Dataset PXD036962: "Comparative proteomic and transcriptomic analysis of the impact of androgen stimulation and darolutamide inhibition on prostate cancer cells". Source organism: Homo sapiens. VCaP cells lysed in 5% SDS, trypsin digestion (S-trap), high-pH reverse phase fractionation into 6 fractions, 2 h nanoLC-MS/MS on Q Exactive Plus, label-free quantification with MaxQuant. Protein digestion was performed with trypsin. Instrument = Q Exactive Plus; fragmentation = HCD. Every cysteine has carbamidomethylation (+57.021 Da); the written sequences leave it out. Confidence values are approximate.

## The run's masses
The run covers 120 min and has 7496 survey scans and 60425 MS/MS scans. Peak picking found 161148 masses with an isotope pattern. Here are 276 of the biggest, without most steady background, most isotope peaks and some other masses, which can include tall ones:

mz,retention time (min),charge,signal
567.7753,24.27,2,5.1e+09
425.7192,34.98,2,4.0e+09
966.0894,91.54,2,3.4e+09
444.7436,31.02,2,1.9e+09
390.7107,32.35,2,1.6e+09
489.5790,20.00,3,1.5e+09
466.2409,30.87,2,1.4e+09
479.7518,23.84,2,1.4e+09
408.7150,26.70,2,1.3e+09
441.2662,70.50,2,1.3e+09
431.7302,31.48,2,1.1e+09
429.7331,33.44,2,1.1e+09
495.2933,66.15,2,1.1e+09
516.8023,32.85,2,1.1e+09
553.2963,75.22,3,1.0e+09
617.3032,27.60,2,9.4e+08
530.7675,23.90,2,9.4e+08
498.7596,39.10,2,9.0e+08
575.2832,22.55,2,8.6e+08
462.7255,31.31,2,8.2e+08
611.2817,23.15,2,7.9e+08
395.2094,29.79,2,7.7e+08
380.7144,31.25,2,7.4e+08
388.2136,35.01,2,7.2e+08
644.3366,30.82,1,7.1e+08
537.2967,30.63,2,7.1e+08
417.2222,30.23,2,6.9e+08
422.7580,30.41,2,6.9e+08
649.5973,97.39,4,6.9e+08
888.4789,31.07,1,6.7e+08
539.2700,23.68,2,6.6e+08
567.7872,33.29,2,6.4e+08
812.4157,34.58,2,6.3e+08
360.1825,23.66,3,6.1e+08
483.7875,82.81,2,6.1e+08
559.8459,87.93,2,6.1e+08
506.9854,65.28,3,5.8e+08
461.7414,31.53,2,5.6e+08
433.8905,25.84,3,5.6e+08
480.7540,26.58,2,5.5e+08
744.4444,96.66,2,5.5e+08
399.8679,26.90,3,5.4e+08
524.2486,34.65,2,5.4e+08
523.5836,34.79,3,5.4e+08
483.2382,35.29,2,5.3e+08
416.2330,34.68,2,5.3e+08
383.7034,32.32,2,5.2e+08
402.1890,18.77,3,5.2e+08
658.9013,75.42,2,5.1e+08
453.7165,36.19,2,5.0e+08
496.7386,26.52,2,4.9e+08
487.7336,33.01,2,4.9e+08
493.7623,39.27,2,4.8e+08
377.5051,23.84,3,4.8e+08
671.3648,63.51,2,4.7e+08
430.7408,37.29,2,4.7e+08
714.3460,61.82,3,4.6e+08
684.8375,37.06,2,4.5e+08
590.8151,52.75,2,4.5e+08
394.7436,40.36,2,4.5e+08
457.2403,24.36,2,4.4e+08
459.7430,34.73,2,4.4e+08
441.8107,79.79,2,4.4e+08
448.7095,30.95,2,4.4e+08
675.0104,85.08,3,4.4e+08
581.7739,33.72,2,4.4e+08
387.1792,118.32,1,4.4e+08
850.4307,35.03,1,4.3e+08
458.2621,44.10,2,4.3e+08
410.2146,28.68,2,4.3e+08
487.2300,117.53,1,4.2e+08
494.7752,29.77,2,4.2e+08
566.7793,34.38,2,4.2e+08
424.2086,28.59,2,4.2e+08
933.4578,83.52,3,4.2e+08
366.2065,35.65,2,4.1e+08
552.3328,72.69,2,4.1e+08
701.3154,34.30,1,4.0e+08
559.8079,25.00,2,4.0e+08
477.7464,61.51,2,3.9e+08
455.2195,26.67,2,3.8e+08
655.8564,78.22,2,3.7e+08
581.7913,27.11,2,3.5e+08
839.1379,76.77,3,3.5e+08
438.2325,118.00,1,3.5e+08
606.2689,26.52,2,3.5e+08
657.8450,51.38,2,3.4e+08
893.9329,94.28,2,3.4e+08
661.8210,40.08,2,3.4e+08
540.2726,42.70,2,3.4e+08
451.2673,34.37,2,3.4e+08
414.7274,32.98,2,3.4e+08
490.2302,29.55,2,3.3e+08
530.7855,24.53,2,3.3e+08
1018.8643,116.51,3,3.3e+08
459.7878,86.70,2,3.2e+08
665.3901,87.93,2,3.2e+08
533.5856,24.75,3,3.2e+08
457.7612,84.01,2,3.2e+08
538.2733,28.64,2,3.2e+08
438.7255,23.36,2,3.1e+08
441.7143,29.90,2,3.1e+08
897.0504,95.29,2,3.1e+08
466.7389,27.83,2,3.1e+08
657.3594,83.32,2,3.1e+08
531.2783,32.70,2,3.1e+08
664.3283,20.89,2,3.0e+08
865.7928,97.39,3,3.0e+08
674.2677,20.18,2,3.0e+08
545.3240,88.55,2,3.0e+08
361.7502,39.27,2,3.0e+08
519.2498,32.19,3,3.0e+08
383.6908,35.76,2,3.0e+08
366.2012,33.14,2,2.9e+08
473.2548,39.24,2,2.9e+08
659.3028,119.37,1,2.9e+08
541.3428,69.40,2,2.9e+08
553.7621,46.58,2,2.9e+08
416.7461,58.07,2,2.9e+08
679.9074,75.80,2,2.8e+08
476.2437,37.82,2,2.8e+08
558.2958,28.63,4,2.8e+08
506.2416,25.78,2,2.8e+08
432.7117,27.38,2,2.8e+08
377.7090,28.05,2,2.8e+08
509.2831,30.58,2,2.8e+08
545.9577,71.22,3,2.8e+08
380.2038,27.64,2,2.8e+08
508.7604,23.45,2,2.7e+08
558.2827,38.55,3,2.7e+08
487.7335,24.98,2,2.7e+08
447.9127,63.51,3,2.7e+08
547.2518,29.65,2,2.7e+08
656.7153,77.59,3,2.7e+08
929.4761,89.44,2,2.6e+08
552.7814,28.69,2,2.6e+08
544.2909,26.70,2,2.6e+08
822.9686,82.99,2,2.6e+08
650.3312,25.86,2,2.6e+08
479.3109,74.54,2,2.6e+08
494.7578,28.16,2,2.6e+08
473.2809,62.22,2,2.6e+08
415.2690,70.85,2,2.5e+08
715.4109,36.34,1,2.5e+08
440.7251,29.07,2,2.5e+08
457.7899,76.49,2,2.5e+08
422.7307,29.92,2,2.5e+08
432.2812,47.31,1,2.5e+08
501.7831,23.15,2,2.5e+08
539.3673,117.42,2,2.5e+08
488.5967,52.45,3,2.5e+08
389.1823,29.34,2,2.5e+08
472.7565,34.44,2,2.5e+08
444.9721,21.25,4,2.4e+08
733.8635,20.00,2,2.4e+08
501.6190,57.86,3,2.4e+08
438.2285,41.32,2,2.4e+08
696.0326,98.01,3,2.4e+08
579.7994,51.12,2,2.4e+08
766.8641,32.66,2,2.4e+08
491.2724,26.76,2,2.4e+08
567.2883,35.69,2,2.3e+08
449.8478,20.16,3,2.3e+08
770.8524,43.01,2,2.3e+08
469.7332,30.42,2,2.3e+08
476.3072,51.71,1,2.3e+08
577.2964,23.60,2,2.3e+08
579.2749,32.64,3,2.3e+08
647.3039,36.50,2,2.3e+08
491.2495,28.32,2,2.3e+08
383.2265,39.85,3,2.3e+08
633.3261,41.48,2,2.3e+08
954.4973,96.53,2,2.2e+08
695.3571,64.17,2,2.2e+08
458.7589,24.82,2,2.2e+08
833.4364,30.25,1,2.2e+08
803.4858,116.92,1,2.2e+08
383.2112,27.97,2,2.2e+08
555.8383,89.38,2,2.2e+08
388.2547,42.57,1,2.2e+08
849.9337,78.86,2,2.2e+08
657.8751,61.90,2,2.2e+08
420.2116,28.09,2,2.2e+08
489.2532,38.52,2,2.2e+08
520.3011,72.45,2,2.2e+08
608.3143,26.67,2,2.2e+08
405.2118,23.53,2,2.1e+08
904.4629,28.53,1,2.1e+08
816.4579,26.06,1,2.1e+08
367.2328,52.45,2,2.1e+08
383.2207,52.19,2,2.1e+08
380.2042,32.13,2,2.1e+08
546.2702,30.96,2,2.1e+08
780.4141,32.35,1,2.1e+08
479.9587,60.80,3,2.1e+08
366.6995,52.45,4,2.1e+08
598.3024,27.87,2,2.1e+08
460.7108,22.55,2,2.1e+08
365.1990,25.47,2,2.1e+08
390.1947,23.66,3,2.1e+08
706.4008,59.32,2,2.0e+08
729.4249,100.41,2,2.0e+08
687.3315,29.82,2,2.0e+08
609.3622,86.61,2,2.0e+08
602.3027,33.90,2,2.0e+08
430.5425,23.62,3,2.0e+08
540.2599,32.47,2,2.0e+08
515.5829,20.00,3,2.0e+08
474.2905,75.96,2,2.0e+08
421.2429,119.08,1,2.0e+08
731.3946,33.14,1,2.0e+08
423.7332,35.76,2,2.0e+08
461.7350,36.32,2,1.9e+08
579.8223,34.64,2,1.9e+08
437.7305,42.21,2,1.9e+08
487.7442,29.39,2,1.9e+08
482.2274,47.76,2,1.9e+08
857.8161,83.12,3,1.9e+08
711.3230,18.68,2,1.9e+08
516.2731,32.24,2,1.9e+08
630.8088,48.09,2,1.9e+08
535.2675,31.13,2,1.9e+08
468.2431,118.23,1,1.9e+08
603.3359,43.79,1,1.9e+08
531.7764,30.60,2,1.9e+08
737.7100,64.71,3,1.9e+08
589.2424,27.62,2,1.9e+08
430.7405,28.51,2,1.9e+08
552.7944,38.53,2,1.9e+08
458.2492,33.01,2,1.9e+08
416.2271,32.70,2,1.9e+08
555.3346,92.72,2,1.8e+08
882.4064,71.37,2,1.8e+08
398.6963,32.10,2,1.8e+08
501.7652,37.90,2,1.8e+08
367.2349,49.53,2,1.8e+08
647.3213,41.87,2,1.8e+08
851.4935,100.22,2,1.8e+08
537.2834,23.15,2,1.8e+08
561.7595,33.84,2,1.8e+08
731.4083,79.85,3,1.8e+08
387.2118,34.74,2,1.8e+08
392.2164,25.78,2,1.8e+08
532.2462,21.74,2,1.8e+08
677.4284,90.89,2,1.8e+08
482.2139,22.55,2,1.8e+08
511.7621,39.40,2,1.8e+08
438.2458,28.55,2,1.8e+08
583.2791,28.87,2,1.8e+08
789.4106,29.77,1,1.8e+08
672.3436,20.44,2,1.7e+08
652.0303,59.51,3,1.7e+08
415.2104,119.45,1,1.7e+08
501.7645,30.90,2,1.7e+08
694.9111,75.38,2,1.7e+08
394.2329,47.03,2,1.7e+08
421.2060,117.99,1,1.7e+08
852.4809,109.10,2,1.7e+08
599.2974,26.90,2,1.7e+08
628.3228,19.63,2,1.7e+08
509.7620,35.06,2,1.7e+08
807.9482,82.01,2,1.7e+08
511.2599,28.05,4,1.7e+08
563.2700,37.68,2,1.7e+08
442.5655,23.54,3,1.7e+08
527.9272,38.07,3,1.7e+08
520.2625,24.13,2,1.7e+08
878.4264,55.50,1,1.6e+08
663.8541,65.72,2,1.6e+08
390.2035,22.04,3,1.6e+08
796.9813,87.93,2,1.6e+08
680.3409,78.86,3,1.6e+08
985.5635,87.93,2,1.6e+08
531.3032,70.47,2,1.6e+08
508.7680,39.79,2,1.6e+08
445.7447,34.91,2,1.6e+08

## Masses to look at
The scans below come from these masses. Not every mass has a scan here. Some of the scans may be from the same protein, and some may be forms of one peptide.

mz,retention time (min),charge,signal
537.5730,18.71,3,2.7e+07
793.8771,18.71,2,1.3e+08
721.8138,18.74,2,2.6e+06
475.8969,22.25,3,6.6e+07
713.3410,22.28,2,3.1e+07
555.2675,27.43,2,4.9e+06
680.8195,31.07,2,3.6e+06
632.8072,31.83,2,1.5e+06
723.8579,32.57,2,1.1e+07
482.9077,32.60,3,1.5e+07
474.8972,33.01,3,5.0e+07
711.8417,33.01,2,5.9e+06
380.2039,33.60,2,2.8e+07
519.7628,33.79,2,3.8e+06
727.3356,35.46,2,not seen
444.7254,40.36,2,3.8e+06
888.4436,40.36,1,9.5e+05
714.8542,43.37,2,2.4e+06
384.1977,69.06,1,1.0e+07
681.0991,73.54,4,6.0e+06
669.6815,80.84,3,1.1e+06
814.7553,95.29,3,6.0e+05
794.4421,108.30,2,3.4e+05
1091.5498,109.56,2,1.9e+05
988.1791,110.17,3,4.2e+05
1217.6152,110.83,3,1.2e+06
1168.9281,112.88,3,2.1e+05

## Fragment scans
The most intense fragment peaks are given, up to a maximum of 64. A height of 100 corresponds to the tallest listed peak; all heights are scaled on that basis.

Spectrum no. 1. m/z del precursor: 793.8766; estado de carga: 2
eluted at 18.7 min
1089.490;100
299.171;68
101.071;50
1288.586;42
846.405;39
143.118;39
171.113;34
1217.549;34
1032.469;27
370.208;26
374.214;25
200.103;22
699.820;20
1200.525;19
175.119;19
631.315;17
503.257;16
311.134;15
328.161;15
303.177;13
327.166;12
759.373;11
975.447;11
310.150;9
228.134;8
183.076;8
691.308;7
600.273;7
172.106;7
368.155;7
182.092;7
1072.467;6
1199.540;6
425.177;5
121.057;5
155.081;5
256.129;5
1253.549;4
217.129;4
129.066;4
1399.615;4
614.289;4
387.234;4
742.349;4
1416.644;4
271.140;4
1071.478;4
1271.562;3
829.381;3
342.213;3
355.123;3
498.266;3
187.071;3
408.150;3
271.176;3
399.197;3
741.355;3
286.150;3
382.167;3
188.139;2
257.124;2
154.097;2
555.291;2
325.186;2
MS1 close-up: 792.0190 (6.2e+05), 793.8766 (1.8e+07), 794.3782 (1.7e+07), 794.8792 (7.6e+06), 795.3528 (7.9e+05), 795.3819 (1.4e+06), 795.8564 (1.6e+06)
Best hit: AVQAQGGESQQEAQR (prob. 99%)
Protein: Nuclear mitotic apparatus protein 1 (NUMA1, Q14980)
Fragment annotation: 175.119: y1, 303.177: y2, 374.214: y3, 503.257: y4, 631.315: y5, 759.373: y6, 846.405: y7, 975.447: y8, 1032.469: y9, 1089.490: y10, 1217.549: y11, 1288.586: y12, 1416.644: y13, 171.113: b2, 299.171: b3, 370.208: b4, 498.266: b5, 555.291: b6, 741.355: b8, 286.150: y2-NH3, 614.289: y5-NH3, 742.349: y6-NH3, 829.381: y7-NH3, 1071.478: y10-H2O, 1072.467: y10-NH3, 1199.540: y11-H2O, 1200.525: y11-NH3, 600.273: y11-H2O^2, 1271.562: y12-NH3, 1399.615: y13-NH3, 699.820: y13-H2O^2, 143.118: a2, 271.176: a3, 342.213: a4, 172.106: QA-CO internal, 187.071: GE internal, 200.103: QA internal, 228.134: VQ internal, 257.124: QQ internal, 328.161: QAQ internal, 101.071: immonium Q

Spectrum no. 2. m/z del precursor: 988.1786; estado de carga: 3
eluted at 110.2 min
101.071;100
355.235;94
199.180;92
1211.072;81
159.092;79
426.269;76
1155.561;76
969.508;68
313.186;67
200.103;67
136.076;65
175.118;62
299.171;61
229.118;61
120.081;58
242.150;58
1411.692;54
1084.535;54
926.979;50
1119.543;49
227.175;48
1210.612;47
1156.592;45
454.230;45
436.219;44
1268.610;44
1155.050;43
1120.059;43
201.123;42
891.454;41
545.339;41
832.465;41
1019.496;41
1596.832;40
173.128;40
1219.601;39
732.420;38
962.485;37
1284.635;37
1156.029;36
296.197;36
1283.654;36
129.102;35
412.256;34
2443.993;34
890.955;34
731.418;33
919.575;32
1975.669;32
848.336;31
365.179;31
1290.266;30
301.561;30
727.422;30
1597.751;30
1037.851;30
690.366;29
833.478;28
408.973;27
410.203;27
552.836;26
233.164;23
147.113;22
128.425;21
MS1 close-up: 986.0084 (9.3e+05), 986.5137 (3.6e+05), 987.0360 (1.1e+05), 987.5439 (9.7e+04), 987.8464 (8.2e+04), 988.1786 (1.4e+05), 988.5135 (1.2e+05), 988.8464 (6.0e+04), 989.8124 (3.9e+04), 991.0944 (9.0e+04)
Best hit: ILQAVQAAEDAAGQALQQADHTWATVVR isolated at M+1 (prob. 80%)
Protein: Laminin subunit alpha-5 (LAMA5, O15230), if the peptide is right
Fragment annotation: 175.118: y1, 545.339: y5, 731.418: y6, 832.465: y7, 969.508: y8, 1084.535: y9, 1283.654: y11, 1411.692: y12, 890.955: y16^2, 1019.496: y19^2, 1119.543: y21^2, 1155.050: y22^2, 1268.610: y24^2, 227.175: b2, 355.235: b3, 426.269: b4, 199.180: a2, 200.103: AAG internal, 299.171: QAV internal, 313.186: LQA internal, 412.256: LQAV internal, 101.071: immonium Q, 159.092: immonium W, 732.420: y6 iso1, 891.454: y16^2 iso1, 1155.561: y22^2 iso1

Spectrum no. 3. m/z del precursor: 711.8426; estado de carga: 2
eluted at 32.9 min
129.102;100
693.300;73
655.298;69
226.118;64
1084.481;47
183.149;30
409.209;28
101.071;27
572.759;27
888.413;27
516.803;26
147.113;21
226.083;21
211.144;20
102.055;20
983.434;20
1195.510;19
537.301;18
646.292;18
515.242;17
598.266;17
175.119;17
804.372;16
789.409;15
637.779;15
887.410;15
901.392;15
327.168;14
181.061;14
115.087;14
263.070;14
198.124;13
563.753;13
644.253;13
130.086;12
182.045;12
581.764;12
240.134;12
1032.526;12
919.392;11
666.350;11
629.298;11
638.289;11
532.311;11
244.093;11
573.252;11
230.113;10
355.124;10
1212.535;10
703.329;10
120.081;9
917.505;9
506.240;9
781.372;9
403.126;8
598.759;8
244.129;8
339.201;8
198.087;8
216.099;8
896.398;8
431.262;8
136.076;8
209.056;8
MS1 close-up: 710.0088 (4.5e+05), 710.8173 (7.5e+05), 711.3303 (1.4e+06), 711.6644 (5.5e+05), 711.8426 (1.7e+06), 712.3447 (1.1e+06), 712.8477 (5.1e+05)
Best hit: LPQTSDDEKKDF (prob. 99%)
Protein: SRA stem-loop-interacting RNA-binding protein, mitochondrial (SLIRP, Q9GZT3)
Fragment annotation: 409.209: y3, 537.301: y4, 666.350: y5, 781.372: y6, 896.398: y7, 983.434: y8, 1084.481: y9, 1212.535: y10, 655.298: y11^2, 211.144: b2, 339.201: b3, 629.298: b11^2, 1195.510: y10-NH3, 598.266: y10-NH3^2, 646.292: y11-H2O^2, 183.149: a2, 703.329: prec-NH3^2, 327.168: PQT internal, 644.253: PQTSDD internal, 101.071: immonium Q, 102.055: immonium E, 120.081: immonium F

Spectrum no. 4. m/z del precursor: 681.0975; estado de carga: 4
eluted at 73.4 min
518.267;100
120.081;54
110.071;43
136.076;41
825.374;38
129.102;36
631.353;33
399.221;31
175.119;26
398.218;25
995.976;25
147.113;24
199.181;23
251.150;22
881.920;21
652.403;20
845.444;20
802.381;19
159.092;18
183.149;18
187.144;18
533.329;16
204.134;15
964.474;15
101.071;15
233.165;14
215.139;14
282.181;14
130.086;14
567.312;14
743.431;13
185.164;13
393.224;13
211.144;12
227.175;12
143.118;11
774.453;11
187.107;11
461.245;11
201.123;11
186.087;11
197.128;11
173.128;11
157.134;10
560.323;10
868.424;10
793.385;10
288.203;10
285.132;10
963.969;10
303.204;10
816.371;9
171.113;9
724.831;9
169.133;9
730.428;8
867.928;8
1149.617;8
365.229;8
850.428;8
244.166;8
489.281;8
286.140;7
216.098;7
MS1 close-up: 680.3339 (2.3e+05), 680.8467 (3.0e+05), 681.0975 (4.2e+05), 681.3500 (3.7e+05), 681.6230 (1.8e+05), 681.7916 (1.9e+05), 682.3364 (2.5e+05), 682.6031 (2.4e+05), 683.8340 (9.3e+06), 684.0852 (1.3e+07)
Best hit: ATVTQM[+15.9949]EHHHLFSNILDVLGASQR isolated at M+1 (prob. 90%)
Protein: Rho guanine nucleotide exchange factor 16 (ARHGEF16, Q5VV41)
Fragment annotation: 175.119: y1, 461.245: y4, 518.267: y5, 631.353: y6, 730.428: y7, 845.444: y8, 724.831: b12^2, 825.374: b14^2, 881.920: b15^2, 995.976: b17^2, 816.371: b14-H2O^2, 244.166: a3, 216.098: GAS internal, 398.218: HLF internal, 101.071: immonium Q, 110.071: immonium H, 120.081: immonium F

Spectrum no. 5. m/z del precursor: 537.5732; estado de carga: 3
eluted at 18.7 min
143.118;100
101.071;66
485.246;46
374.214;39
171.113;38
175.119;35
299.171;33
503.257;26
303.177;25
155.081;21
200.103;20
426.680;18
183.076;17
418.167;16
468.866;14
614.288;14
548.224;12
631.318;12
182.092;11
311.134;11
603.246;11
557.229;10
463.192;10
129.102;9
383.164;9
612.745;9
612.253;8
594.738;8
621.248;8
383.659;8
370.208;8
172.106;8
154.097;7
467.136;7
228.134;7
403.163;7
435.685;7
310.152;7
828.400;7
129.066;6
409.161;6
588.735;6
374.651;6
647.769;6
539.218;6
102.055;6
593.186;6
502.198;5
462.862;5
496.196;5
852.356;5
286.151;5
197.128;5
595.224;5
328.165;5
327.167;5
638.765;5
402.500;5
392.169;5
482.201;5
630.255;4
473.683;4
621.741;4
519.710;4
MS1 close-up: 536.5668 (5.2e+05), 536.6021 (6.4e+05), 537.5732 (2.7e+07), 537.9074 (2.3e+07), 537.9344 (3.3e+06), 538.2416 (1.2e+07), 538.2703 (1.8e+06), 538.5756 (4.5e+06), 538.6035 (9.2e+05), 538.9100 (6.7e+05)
Best hit: unknown

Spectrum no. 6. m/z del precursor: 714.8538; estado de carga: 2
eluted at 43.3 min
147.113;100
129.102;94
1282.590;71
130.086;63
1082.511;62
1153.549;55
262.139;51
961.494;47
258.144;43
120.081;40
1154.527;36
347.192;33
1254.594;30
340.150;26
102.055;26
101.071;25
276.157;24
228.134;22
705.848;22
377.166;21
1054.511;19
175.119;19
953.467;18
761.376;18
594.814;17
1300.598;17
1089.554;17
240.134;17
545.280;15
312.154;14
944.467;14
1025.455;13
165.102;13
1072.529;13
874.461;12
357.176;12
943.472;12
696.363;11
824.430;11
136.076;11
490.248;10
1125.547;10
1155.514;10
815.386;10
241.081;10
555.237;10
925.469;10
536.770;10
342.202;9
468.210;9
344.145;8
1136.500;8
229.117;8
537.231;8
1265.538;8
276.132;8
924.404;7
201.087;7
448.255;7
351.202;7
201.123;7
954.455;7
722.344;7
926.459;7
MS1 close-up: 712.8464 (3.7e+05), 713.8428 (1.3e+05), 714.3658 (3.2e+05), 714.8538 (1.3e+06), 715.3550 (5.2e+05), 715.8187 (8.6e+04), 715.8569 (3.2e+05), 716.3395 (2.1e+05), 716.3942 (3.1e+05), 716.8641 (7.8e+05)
Best hit: EE[-18.0106]VQSLREEAEK (prob. 45%); E[-18.0106]EVQSLREEAEK (prob. 45%)
Protein: Nuclear mitotic apparatus protein 1 (NUMA1, Q14980)
Fragment annotation for the leading candidate: 147.113: y1, 276.157: y2, 347.192: y3, 761.376: y6, 874.461: y7, 961.494: y8, 1089.554: y9, 545.280: y9^2, 594.814: y10^2, 241.081: b2, 340.150: b3, 468.210: b4, 555.237: b5, 824.430: b7, 953.467: b8, 1082.511: b9, 1153.549: b10, 1282.590: b11, 129.102: y1-H2O, 130.086: y1-NH3, 258.144: y2-H2O, 944.467: y8-NH3, 1072.529: y9-NH3, 536.770: y9-NH3^2, 537.231: b5-H2O, 102.055: a1, 312.154: a3, 925.469: a8, 1054.511: a9, 1125.547: a10, 1254.594: a11, 705.848: prec-H2O^2, 201.087: EA internal, 201.123: SL internal, 228.134: VQ internal, 101.071: immonium Q

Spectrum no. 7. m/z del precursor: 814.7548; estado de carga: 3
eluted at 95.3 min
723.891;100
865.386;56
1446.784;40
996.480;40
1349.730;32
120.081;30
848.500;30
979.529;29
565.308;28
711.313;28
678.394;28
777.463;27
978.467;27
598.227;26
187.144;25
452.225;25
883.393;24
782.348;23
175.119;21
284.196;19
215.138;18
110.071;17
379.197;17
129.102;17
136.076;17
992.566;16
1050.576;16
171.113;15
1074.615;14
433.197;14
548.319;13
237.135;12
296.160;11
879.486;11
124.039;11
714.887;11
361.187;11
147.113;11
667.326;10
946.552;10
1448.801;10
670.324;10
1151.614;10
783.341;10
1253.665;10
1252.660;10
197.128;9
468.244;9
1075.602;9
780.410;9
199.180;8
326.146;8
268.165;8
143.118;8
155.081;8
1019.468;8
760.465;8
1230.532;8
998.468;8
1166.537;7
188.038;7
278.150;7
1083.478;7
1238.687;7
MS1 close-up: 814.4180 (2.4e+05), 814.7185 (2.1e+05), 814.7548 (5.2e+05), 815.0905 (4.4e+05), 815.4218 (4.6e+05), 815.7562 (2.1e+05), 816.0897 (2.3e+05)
Best hit: HVDMDLATLPPTTAMAVLLYNR (prob. 99%)
Protein: Integrator complex subunit 8 (INTS8, Q75QN2)
Fragment annotation: 175.119: y1, 452.225: y3, 565.308: y4, 678.394: y5, 777.463: y6, 848.500: y7, 979.529: y8, 1050.576: y9, 1151.614: y10, 1252.660: y11, 1349.730: y12, 1446.784: y13, 723.891: y13^2, 237.135: b2, 598.227: b5, 711.313: b6, 782.348: b7, 883.393: b8, 996.480: b9, 714.887: y13-H2O^2, 865.386: b8-H2O, 433.197: b8-H2O^2, 978.467: b9-H2O, 143.118: AV-CO internal, 171.113: AV internal, 187.144: TL-CO internal, 197.128: TL-H2O internal, 215.138: TL internal, 278.150: PPT-H2O internal, 284.196: AVL internal, 296.160: PPT internal, 468.244: PPTTA internal, 110.071: immonium H, 136.076: immonium Y, 1253.665: y11 iso1
Another precursor seems to contribute: GM[+15.9949]GGAFVLVLYDEIK, 2+, precursor 814.43. Ions: 147.113: y1, 667.326: y5, 780.410: y6, 879.486: y7, 992.566: y8

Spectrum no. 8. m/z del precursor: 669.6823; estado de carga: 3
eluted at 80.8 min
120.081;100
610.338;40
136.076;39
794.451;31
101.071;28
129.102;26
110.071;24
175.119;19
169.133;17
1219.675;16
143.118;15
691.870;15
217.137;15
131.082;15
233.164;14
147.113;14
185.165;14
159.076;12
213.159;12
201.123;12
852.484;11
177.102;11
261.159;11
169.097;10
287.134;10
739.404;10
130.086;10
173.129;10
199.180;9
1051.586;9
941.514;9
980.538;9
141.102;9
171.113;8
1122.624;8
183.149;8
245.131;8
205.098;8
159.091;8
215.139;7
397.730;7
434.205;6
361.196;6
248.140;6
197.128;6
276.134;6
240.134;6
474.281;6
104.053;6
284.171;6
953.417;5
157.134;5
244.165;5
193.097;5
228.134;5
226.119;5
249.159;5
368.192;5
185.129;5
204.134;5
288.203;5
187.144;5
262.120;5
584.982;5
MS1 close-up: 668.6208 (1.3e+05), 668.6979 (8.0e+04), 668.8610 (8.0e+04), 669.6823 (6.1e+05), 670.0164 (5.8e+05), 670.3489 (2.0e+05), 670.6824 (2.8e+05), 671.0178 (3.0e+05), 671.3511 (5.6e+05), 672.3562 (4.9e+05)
Best hit: LMATM[+15.9949]FQNLFPSINVHK (prob. 85%)
Protein: Suppressor of SWI4 1 homolog (PPAN, Q9NQ55)
Fragment annotation: 147.113: y1, 284.171: y2, 794.451: y7, 397.730: y7^2, 941.514: y8, 245.131: b2, 953.417: b8, 129.102: y1-H2O, 130.086: y1-NH3, 217.137: a2, 101.071: immonium Q, 104.053: immonium M, 110.071: immonium H, 120.081: immonium F

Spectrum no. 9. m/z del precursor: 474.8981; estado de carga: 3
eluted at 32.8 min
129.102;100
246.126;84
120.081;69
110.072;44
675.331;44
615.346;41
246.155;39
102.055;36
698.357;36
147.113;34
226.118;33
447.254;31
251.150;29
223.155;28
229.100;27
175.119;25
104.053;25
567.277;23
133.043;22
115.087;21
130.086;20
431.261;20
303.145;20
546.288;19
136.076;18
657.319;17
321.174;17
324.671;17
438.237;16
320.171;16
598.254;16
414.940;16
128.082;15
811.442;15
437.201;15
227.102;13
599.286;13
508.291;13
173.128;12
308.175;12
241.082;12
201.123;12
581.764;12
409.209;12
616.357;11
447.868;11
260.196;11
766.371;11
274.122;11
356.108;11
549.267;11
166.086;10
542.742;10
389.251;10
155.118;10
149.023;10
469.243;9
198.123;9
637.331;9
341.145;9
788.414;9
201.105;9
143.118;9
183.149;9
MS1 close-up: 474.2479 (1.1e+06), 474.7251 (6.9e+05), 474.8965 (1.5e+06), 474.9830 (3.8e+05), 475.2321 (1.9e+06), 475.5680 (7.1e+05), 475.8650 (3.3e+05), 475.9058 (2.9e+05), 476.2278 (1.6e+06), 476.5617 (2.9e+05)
Best hit: LPQTSDDEKKDF (prob. 90%)
Protein: SRA stem-loop-interacting RNA-binding protein, mitochondrial (SLIRP, Q9GZT3)
Fragment annotation: 166.086: y1, 409.209: y3, 542.742: y9^2, 437.201: y11^3, 324.671: y5-H2O^2, 598.254: y10-NH3^2, 183.149: a2, 102.055: immonium E, 120.081: immonium F

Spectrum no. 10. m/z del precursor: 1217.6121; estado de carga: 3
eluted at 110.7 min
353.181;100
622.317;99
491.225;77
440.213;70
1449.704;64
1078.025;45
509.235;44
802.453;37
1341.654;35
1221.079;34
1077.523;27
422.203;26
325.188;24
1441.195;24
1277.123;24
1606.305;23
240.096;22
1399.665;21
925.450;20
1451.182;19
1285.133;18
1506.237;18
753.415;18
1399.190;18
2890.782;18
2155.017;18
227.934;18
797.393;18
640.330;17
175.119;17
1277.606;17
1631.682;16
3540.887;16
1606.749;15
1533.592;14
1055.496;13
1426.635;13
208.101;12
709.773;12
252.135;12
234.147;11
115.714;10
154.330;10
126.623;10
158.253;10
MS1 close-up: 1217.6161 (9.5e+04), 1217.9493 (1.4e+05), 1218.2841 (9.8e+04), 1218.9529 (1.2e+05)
Best hit: [-17.0265]-QQLSSLITDLQSSISNLSQAKEELEQASQAHGAR (prob. 90%)
Protein: Nuclear mitotic apparatus protein 1 (NUMA1, Q14980)
Fragment annotation: 175.119: y1, 797.393: y8, 925.450: y9, 1077.523: y20^2, 1285.133: y24^2, 1341.654: y25^2, 1399.190: y26^2, 1449.704: y27^2, 1506.237: y28^2, 240.096: b2, 353.181: b3, 440.213: b4, 640.330: b6, 753.415: b7, 1606.305: b30^2, 1441.195: y27-NH3^2, 422.203: b4-H2O, 509.235: b5-H2O, 622.317: b6-H2O, 325.188: a3, 1078.025: y20^2 iso1

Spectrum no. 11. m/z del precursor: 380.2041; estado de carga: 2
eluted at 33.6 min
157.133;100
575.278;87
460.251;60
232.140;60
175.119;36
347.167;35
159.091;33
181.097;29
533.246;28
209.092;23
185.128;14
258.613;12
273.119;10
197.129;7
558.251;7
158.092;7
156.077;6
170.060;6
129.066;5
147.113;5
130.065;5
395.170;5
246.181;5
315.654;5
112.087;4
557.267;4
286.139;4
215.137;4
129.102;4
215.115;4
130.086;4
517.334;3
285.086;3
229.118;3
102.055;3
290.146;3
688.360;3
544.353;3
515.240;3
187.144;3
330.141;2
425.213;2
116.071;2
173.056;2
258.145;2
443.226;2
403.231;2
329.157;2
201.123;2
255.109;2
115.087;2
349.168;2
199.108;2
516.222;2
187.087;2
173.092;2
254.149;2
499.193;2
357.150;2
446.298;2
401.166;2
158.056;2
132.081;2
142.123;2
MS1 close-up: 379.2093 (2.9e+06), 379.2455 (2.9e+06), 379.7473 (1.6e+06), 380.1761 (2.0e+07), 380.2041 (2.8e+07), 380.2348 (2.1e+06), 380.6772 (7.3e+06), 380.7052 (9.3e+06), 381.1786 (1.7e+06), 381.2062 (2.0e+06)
Best hit: AIDGLDR (prob. 99%)
Protein: Aldo-keto reductase family 1 member C3 (AKR1C3, P42330)
Fragment annotation: 175.119: y1, 290.146: y2, 403.231: y3, 460.251: y4, 575.278: y5, 688.360: y6, 185.128: b2, 158.092: y1-NH3, 273.119: y2-NH3, 443.226: y4-NH3, 557.267: y5-H2O, 558.251: y5-NH3, 157.133: a2, 173.056: DG internal, 201.123: ID-CO internal, 229.118: ID internal, 286.139: IDG internal, 401.166: DGLD internal, 112.087: immonium R-NH3

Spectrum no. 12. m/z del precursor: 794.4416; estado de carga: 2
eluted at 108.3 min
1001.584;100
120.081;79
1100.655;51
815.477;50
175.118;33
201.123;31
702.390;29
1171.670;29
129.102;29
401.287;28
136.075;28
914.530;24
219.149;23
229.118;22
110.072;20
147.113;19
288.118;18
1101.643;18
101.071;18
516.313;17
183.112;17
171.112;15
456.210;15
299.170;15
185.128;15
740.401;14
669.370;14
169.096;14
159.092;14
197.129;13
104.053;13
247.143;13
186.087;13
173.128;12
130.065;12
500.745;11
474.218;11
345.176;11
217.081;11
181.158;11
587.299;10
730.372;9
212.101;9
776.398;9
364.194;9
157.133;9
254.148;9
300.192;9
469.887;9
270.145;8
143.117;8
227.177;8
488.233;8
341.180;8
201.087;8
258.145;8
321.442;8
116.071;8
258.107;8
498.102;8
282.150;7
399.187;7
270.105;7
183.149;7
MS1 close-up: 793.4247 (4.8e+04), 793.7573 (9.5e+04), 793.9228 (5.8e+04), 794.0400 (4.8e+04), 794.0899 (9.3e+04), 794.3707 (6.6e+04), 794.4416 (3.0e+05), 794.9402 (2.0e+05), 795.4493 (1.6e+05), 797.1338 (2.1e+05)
Best hit: LSSEAVSVLWDLLR (prob. 99%)
Protein: Zinc finger FYVE domain-containing protein 26 (ZFYVE26, Q68DK2)
Fragment annotation: 175.118: y1, 401.287: y3, 516.313: y4, 702.390: y5, 815.477: y6, 914.530: y7, 1001.584: y8, 1100.655: y9, 1171.670: y10, 201.123: b2, 488.233: b5, 587.299: b6, 183.112: b2-H2O, 270.145: b3-H2O, 399.187: b4-H2O, 173.128: a2, 143.117: AV-CO internal, 171.112: AV internal, 201.087: EA internal, 217.081: SE internal, 227.177: LL internal, 229.118: DL internal, 258.145: AVS internal, 288.118: SEA internal, 300.192: SVL internal, 159.092: immonium W

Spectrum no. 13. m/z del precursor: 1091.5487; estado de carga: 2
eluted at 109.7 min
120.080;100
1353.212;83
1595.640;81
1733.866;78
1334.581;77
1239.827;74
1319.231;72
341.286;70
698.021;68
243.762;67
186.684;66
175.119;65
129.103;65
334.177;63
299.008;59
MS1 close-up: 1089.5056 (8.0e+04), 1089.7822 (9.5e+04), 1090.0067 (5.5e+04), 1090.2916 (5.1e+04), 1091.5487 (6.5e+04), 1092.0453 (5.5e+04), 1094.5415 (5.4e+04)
Best hit: KEIMVGSM[+15.9949]FQAEIPVGICR isolated at M+1 (prob. 35%); KEIM[+15.9949]VGSMFQAEIPVGICR isolated at M+1 (prob. 25%)
Protein: Mesoderm induction early response protein 1 (MIER1, Q8N108), if the peptide is right
Fragment annotation for the leading candidate: 175.119: y1, 1733.866: b16, 120.080: immonium F

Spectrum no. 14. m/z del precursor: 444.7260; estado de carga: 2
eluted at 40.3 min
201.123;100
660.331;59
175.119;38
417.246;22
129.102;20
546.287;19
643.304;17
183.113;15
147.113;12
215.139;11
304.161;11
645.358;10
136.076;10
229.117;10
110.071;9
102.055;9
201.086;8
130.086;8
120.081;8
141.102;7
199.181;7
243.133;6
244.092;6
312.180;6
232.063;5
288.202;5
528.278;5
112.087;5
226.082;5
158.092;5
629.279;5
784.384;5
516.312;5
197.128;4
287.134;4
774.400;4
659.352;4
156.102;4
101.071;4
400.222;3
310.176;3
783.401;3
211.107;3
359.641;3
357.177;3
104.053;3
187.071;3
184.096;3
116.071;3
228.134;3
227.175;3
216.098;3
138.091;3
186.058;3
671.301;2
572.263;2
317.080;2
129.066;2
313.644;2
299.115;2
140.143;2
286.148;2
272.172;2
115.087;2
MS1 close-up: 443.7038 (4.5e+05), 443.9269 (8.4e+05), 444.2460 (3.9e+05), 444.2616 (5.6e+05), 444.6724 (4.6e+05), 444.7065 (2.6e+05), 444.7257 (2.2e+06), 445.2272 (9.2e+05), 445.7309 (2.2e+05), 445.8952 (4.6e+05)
Best hit: NEIDELR (prob. 90%); DLNELER (prob. 5%)
Protein: Microtubule cross-linking factor 3 (MTCL3, Q5TF21)
Fragment annotation for the leading candidate: 175.119: y1, 288.202: y2, 417.246: y3, 645.358: y5, 774.400: y6, 244.092: b2, 357.177: b3, 158.092: y1-NH3, 400.222: y3-NH3, 226.082: b2-H2O, 216.098: a2, 102.055: immonium E, 112.087: immonium R-NH3

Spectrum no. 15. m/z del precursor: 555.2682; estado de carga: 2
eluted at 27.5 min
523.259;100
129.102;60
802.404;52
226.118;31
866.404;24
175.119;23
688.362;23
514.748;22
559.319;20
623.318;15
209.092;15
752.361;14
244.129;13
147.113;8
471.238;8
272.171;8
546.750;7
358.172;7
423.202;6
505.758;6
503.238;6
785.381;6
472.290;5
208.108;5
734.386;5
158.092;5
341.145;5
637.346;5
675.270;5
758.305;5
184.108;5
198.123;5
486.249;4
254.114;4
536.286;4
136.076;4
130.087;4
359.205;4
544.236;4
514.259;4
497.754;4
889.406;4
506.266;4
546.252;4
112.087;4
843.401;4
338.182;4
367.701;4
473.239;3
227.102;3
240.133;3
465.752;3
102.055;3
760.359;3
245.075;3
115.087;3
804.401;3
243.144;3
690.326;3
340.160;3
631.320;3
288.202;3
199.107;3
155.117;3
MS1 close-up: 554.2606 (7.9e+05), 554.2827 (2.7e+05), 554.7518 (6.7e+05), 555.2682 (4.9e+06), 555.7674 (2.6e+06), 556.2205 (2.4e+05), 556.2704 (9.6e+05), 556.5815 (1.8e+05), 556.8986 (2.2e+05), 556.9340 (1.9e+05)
Best hit: DKNESLTM[+15.9949]R (prob. 99%)
Protein: Nuclear mitotic apparatus protein 1 (NUMA1, Q14980)
Fragment annotation: 175.119: y1, 423.202: y3, 536.286: y4, 623.318: y5, 752.361: y6, 866.404: y7, 497.754: y8^2, 244.129: b2, 358.172: b3, 158.092: y1-NH3, 359.205: y3-CH4SO, 472.290: y4-CH4SO, 559.319: y5-CH4SO, 688.362: y6-CH4SO, 802.404: y7-CH4SO, 465.752: y8-CH4SO^2, 226.118: b2-H2O, 227.102: b2-NH3, 340.160: b3-H2O, 341.145: b3-NH3, 546.750: prec-NH3^2, 102.055: immonium E, 112.087: immonium R-NH3

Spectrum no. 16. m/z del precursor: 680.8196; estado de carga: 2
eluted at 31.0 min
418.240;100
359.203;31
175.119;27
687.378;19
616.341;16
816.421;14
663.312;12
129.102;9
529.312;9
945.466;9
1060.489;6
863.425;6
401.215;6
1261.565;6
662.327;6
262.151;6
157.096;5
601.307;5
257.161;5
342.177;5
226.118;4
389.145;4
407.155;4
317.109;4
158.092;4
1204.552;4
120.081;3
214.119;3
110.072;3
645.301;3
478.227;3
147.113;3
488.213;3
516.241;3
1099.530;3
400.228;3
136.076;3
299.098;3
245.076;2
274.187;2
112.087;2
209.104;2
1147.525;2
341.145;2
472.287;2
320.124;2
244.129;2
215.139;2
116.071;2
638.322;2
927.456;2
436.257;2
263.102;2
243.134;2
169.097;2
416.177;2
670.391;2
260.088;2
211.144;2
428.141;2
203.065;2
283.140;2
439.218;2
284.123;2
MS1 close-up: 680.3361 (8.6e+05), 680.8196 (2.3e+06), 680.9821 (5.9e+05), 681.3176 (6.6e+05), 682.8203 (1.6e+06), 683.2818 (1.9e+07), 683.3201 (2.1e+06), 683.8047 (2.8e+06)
Best hit: VGGSDEEASGIPSR (prob. 99%)
Protein: Suppressor of SWI4 1 homolog (PPAN, Q9NQ55)
Fragment annotation: 175.119: y1, 262.151: y2, 359.203: y3, 472.287: y4, 529.312: y5, 616.341: y6, 687.378: y7, 816.421: y8, 945.466: y9, 1060.489: y10, 1147.525: y11, 1204.552: y12, 1261.565: y13, 157.096: b2, 214.119: b3, 416.177: b5, 158.092: y1-NH3, 342.177: y3-NH3, 927.456: y9-H2O, 283.140: b4-H2O, 129.102: a2, 203.065: SD internal, 211.144: IP internal, 245.076: DE internal, 260.088: GSD internal, 317.109: GGSD internal, 112.087: immonium R-NH3

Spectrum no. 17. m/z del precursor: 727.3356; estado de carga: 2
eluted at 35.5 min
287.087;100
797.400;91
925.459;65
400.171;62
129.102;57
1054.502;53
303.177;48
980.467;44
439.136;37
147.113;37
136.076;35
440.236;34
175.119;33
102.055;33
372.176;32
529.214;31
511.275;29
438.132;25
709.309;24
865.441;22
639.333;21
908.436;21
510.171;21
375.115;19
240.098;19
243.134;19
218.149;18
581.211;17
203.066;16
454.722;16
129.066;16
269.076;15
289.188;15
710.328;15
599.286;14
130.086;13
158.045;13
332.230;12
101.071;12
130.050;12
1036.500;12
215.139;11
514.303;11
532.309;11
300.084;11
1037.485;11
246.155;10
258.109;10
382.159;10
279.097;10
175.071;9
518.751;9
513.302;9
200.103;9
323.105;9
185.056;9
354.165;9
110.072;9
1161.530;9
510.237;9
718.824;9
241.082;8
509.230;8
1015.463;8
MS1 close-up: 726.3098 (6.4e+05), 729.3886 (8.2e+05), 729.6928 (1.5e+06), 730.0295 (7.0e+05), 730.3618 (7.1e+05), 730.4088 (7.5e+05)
Relative to scan 10, the neutral mass is about 2197.16 Da lighter. Shared peaks include scan 10's y1, y8 and y9.
Best hit: [+27.9949]-EELEQASQAHGAR (prob. 90%)
Protein: Nuclear mitotic apparatus protein 1 (NUMA1, Q14980)
Fragment annotation: 175.119: y1, 246.155: y2, 303.177: y3, 440.236: y4, 511.275: y5, 639.333: y6, 797.400: y8, 925.459: y9, 1054.502: y10, 158.045: b1, 287.087: b2, 400.171: b3, 529.214: b4, 908.436: y9-NH3, 454.722: y9-NH3^2, 1036.500: y10-H2O, 518.751: y10-H2O^2, 269.076: b2-H2O, 382.159: b3-H2O, 130.050: a1, 372.176: a3, 718.824: prec-NH3^2, 129.066: GA internal, 200.103: QA internal, 215.139: EL-CO internal, 240.098: EQ-H2O internal, 243.134: EL internal, 258.109: EQ internal, 101.071: immonium Q, 102.055: immonium E, 110.072: immonium H

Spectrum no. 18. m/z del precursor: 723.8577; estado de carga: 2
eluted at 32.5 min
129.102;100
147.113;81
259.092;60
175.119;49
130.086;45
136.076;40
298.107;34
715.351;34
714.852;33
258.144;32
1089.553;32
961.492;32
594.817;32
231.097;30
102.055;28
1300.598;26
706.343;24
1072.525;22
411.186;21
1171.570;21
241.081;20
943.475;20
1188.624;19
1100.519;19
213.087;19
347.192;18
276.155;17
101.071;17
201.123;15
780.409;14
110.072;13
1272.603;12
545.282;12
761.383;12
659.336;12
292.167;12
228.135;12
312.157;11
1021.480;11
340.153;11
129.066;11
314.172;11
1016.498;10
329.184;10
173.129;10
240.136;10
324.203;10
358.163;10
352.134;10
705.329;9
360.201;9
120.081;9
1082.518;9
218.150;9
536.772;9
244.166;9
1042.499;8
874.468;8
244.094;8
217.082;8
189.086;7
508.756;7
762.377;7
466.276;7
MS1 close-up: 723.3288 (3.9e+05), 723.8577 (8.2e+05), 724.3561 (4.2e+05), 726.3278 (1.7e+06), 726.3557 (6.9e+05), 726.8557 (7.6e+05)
Best hit: EEVQSLREEAEK (prob. 99%)
Protein: Nuclear mitotic apparatus protein 1 (NUMA1, Q14980)
Fragment annotation: 147.113: y1, 276.155: y2, 347.192: y3, 761.383: y6, 874.468: y7, 961.492: y8, 1089.553: y9, 545.282: y9^2, 1188.624: y10, 594.817: y10^2, 659.336: y11^2, 259.092: b2, 358.163: b3, 1100.519: b9, 1171.570: b10, 1300.598: b11, 129.102: y1-H2O, 130.086: y1-NH3, 258.144: y2-H2O, 329.184: y3-H2O, 943.475: y8-H2O, 1072.525: y9-NH3, 536.772: y9-NH3^2, 241.081: b2-H2O, 340.153: b3-H2O, 1082.518: b9-H2O, 102.055: a1, 231.097: a2, 1272.603: a11, 714.852: prec-H2O^2, 715.351: prec-NH3^2, 173.129: SL-CO internal, 201.123: SL internal, 228.135: VQ internal, 101.071: immonium Q

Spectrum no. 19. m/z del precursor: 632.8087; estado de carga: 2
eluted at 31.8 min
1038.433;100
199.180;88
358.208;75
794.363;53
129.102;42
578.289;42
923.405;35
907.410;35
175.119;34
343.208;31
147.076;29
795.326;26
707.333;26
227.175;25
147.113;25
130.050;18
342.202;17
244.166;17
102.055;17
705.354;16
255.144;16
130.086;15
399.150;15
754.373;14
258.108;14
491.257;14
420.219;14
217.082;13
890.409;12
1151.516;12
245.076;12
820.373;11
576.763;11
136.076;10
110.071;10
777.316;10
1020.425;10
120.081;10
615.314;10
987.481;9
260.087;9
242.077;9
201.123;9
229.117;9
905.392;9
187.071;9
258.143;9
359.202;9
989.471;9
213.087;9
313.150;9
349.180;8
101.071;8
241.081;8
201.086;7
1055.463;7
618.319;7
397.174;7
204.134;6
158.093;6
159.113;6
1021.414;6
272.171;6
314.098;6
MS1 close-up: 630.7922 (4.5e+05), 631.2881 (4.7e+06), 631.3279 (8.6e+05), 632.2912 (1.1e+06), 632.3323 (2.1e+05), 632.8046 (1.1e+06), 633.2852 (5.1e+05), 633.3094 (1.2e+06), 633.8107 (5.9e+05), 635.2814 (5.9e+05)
Best hit: LLDESESAASSR (prob. 99%)
Protein: Mesoderm induction early response protein 1 (MIER1, Q8N108)
Fragment annotation: 175.119: y1, 349.180: y3, 420.219: y4, 491.257: y5, 578.289: y6, 707.333: y7, 794.363: y8, 923.405: y9, 1038.433: y10, 1151.516: y11, 227.175: b2, 342.202: b3, 158.093: y1-NH3, 905.392: y9-H2O, 1020.425: y10-H2O, 1021.414: y10-NH3, 199.180: a2, 201.123: LD-CO internal, 217.082: ES internal, 229.117: LD internal, 245.076: DE internal, 102.055: immonium E

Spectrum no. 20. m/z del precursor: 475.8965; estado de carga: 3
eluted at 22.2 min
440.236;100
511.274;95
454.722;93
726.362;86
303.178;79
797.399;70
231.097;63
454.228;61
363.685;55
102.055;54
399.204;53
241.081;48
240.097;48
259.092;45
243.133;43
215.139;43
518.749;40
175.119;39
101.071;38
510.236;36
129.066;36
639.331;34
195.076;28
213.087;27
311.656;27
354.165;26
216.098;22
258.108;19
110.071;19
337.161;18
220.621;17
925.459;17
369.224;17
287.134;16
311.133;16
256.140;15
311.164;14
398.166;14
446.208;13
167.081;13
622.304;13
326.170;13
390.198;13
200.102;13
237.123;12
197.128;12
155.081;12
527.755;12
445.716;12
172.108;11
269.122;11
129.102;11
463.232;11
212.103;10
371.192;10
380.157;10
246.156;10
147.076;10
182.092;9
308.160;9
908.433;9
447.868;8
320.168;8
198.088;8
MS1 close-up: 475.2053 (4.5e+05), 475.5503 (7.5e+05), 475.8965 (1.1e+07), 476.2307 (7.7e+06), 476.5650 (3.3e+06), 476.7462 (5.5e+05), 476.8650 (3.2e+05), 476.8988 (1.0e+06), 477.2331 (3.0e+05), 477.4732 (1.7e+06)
Compared with scan 17, this peptide measures about 27.99 Da lighter. The peaks in common include scan 17's y1, y2, y3, y4, y5, y6, y8 and y9. Moved by the same mass: that scan's b2 to 259.092.
Best hit: EELEQASQAHGAR (prob. 99%)
Protein: Nuclear mitotic apparatus protein 1 (NUMA1, Q14980)
Fragment annotation: 175.119: y1, 246.156: y2, 303.178: y3, 440.236: y4, 220.621: y4^2, 511.274: y5, 256.140: y5^2, 639.331: y6, 320.168: y6^2, 726.362: y7, 363.685: y7^2, 797.399: y8, 399.204: y8^2, 925.459: y9, 463.232: y9^2, 527.755: y10^2, 259.092: b2, 622.304: y6-NH3, 311.656: y6-NH3^2, 390.198: y8-H2O^2, 908.433: y9-NH3, 454.228: y9-H2O^2, 454.722: y9-NH3^2, 518.749: y10-H2O^2, 241.081: b2-H2O, 354.165: b3-H2O, 102.055: a1, 231.097: a2, 129.066: GA internal, 172.108: QA-CO internal, 198.088: SQ-H2O internal, 200.102: QA internal, 215.139: EL-CO internal, 216.098: SQ internal, 240.097: EQ-H2O internal, 243.133: EL internal, 258.108: EQ internal, 269.122: QAS-H2O internal, 287.134: QAS internal, 337.161: QAH internal, 371.192: LEQ internal, 101.071: immonium Q, 110.071: immonium H

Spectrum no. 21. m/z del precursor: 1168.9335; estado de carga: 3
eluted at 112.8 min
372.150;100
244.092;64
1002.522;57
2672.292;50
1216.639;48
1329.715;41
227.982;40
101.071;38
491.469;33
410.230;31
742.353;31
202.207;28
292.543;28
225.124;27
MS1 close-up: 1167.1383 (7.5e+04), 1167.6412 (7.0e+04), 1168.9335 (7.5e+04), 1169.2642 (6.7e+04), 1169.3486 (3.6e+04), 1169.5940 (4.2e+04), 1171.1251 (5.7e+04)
Best hit: DQQLQFLQQTMQGMQQQLLTIQEELNNKK isolated at M+1 (prob. 55%)
Protein: Ecto-NOX disulfide-thiol exchanger 1 (ENOX1, Q8TC92), if the peptide is right
Fragment annotation: 1002.522: y8, 1216.639: y10, 1329.715: y11, 244.092: b2, 372.150: b3, 742.353: b6-H2O, 101.071: immonium Q

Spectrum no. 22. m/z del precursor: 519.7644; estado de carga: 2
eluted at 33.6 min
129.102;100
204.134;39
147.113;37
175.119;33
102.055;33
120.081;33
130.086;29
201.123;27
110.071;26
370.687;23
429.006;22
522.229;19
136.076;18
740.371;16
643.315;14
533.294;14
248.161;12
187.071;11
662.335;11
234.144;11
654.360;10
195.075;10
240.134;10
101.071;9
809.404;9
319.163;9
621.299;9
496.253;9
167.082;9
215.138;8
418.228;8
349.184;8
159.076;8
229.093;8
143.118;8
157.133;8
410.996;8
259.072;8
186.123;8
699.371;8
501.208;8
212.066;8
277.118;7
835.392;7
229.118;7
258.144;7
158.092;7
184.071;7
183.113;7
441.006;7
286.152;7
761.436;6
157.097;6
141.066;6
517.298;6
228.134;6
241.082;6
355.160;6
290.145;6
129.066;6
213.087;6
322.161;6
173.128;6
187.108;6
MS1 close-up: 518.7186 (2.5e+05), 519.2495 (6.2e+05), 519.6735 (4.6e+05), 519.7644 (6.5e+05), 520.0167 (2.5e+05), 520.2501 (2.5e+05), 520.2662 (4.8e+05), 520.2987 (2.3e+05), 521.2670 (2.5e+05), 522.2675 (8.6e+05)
Best hit: [+27.9949]-VEQHVVDGK (prob. 80%)
Protein: RNA-splicing ligase RtcB homolog (RTCB, Q9Y3I0), if the peptide is right
Fragment annotation: 147.113: y1, 204.134: y2, 319.163: y3, 418.228: y4, 517.298: y5, 654.360: y6, 522.229: b4, 621.299: b5, 835.392: b7, 129.102: y1-H2O, 130.086: y1-NH3, 186.123: y2-H2O, 187.108: y2-NH3, 229.118: a2, 101.071: immonium Q, 102.055: immonium E, 110.071: immonium H

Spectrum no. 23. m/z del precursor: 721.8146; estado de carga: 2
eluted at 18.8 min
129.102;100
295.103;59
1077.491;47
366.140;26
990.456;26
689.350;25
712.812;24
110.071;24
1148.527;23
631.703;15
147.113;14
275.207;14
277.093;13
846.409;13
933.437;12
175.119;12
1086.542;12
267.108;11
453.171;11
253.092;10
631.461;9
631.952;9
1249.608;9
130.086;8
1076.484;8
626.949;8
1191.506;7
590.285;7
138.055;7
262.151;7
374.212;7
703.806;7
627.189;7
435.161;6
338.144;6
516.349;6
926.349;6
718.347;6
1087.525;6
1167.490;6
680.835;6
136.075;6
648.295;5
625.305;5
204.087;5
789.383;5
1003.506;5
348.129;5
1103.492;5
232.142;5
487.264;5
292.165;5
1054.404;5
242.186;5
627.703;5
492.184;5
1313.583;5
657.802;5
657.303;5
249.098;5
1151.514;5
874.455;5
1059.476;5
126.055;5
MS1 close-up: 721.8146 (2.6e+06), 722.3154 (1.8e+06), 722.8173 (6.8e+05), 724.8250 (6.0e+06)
Best hit: not identified

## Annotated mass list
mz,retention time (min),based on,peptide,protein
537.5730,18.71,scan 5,unknown,-
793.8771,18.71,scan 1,AVQAQGGESQQEAQR,NUMA1
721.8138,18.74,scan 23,unknown,-
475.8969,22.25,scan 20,EELEQASQAHGAR,NUMA1
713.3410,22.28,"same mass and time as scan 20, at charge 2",EELEQASQAHGAR,NUMA1
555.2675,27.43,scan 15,DKNESLTM[+15.9949]R,NUMA1
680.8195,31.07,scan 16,VGGSDEEASGIPSR,PPAN
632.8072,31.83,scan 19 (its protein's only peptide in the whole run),LLDESESAASSR,MIER1 (rests on one peptide)
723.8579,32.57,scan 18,EEVQSLREEAEK,NUMA1
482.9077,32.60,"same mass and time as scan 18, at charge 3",EEVQSLREEAEK,NUMA1
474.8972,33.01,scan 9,LPQTSDDEKKDF,SLIRP
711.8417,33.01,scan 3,LPQTSDDEKKDF,SLIRP
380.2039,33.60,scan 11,AIDGLDR,AKR1C3
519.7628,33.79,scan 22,[+27.9949]-VEQHVVDGK (uncertain),"RTCB, if the peptide is right"
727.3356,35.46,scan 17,[+27.9949]-EELEQASQAHGAR,NUMA1
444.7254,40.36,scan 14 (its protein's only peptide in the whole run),NEIDELR,MTCL3 (rests on one peptide)
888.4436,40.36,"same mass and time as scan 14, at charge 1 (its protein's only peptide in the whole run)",NEIDELR,MTCL3 (rests on one peptide)
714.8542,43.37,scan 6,EE[-18.0106]VQSLREEAEK (site uncertain),NUMA1
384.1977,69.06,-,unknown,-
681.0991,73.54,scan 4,ATVTQM[+15.9949]EHHHLFSNILDVLGASQR isolated at M+1,ARHGEF16
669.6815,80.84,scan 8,LMATM[+15.9949]FQNLFPSINVHK,PPAN
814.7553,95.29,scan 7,HVDMDLATLPPTTAMAVLLYNR,INTS8
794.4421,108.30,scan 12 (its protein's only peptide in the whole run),LSSEAVSVLWDLLR,ZFYVE26 (rests on one peptide)
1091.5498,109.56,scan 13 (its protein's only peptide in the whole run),KEIMVGSM[+15.9949]FQAEIPVGICR isolated at M+1 (only a guess),"MIER1, if the peptide is right (rests on one peptide)"
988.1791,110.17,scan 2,ILQAVQAAEDAAGQALQQADHTWATVVR isolated at M+1 (uncertain),"LAMA5, if the peptide is right"
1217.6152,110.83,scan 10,[-17.0265]-QQLSSLITDLQSSISNLSQAKEELEQASQAHGAR,NUMA1
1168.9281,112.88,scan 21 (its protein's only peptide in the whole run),DQQLQFLQQTMQGMQQQLLTIQEELNNKK isolated at M+1 (uncertain),"ENOX1, if the peptide is right (rests on one peptide)"

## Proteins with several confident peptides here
- Scans 1, 6, 10, 15, 17, 18 and 20: 5 peptides of Nuclear mitotic apparatus protein 1 (NUMA1, Q14980). These scans cover residues 283-291, 462-495, 1292-1303 and 1574-1588 of its 2115 residues.
- Scans 8 and 16: 2 peptides of Suppressor of SWI4 1 homolog (PPAN, Q9NQ55). These scans cover residues 155-171 and 356-369 of its 473 residues.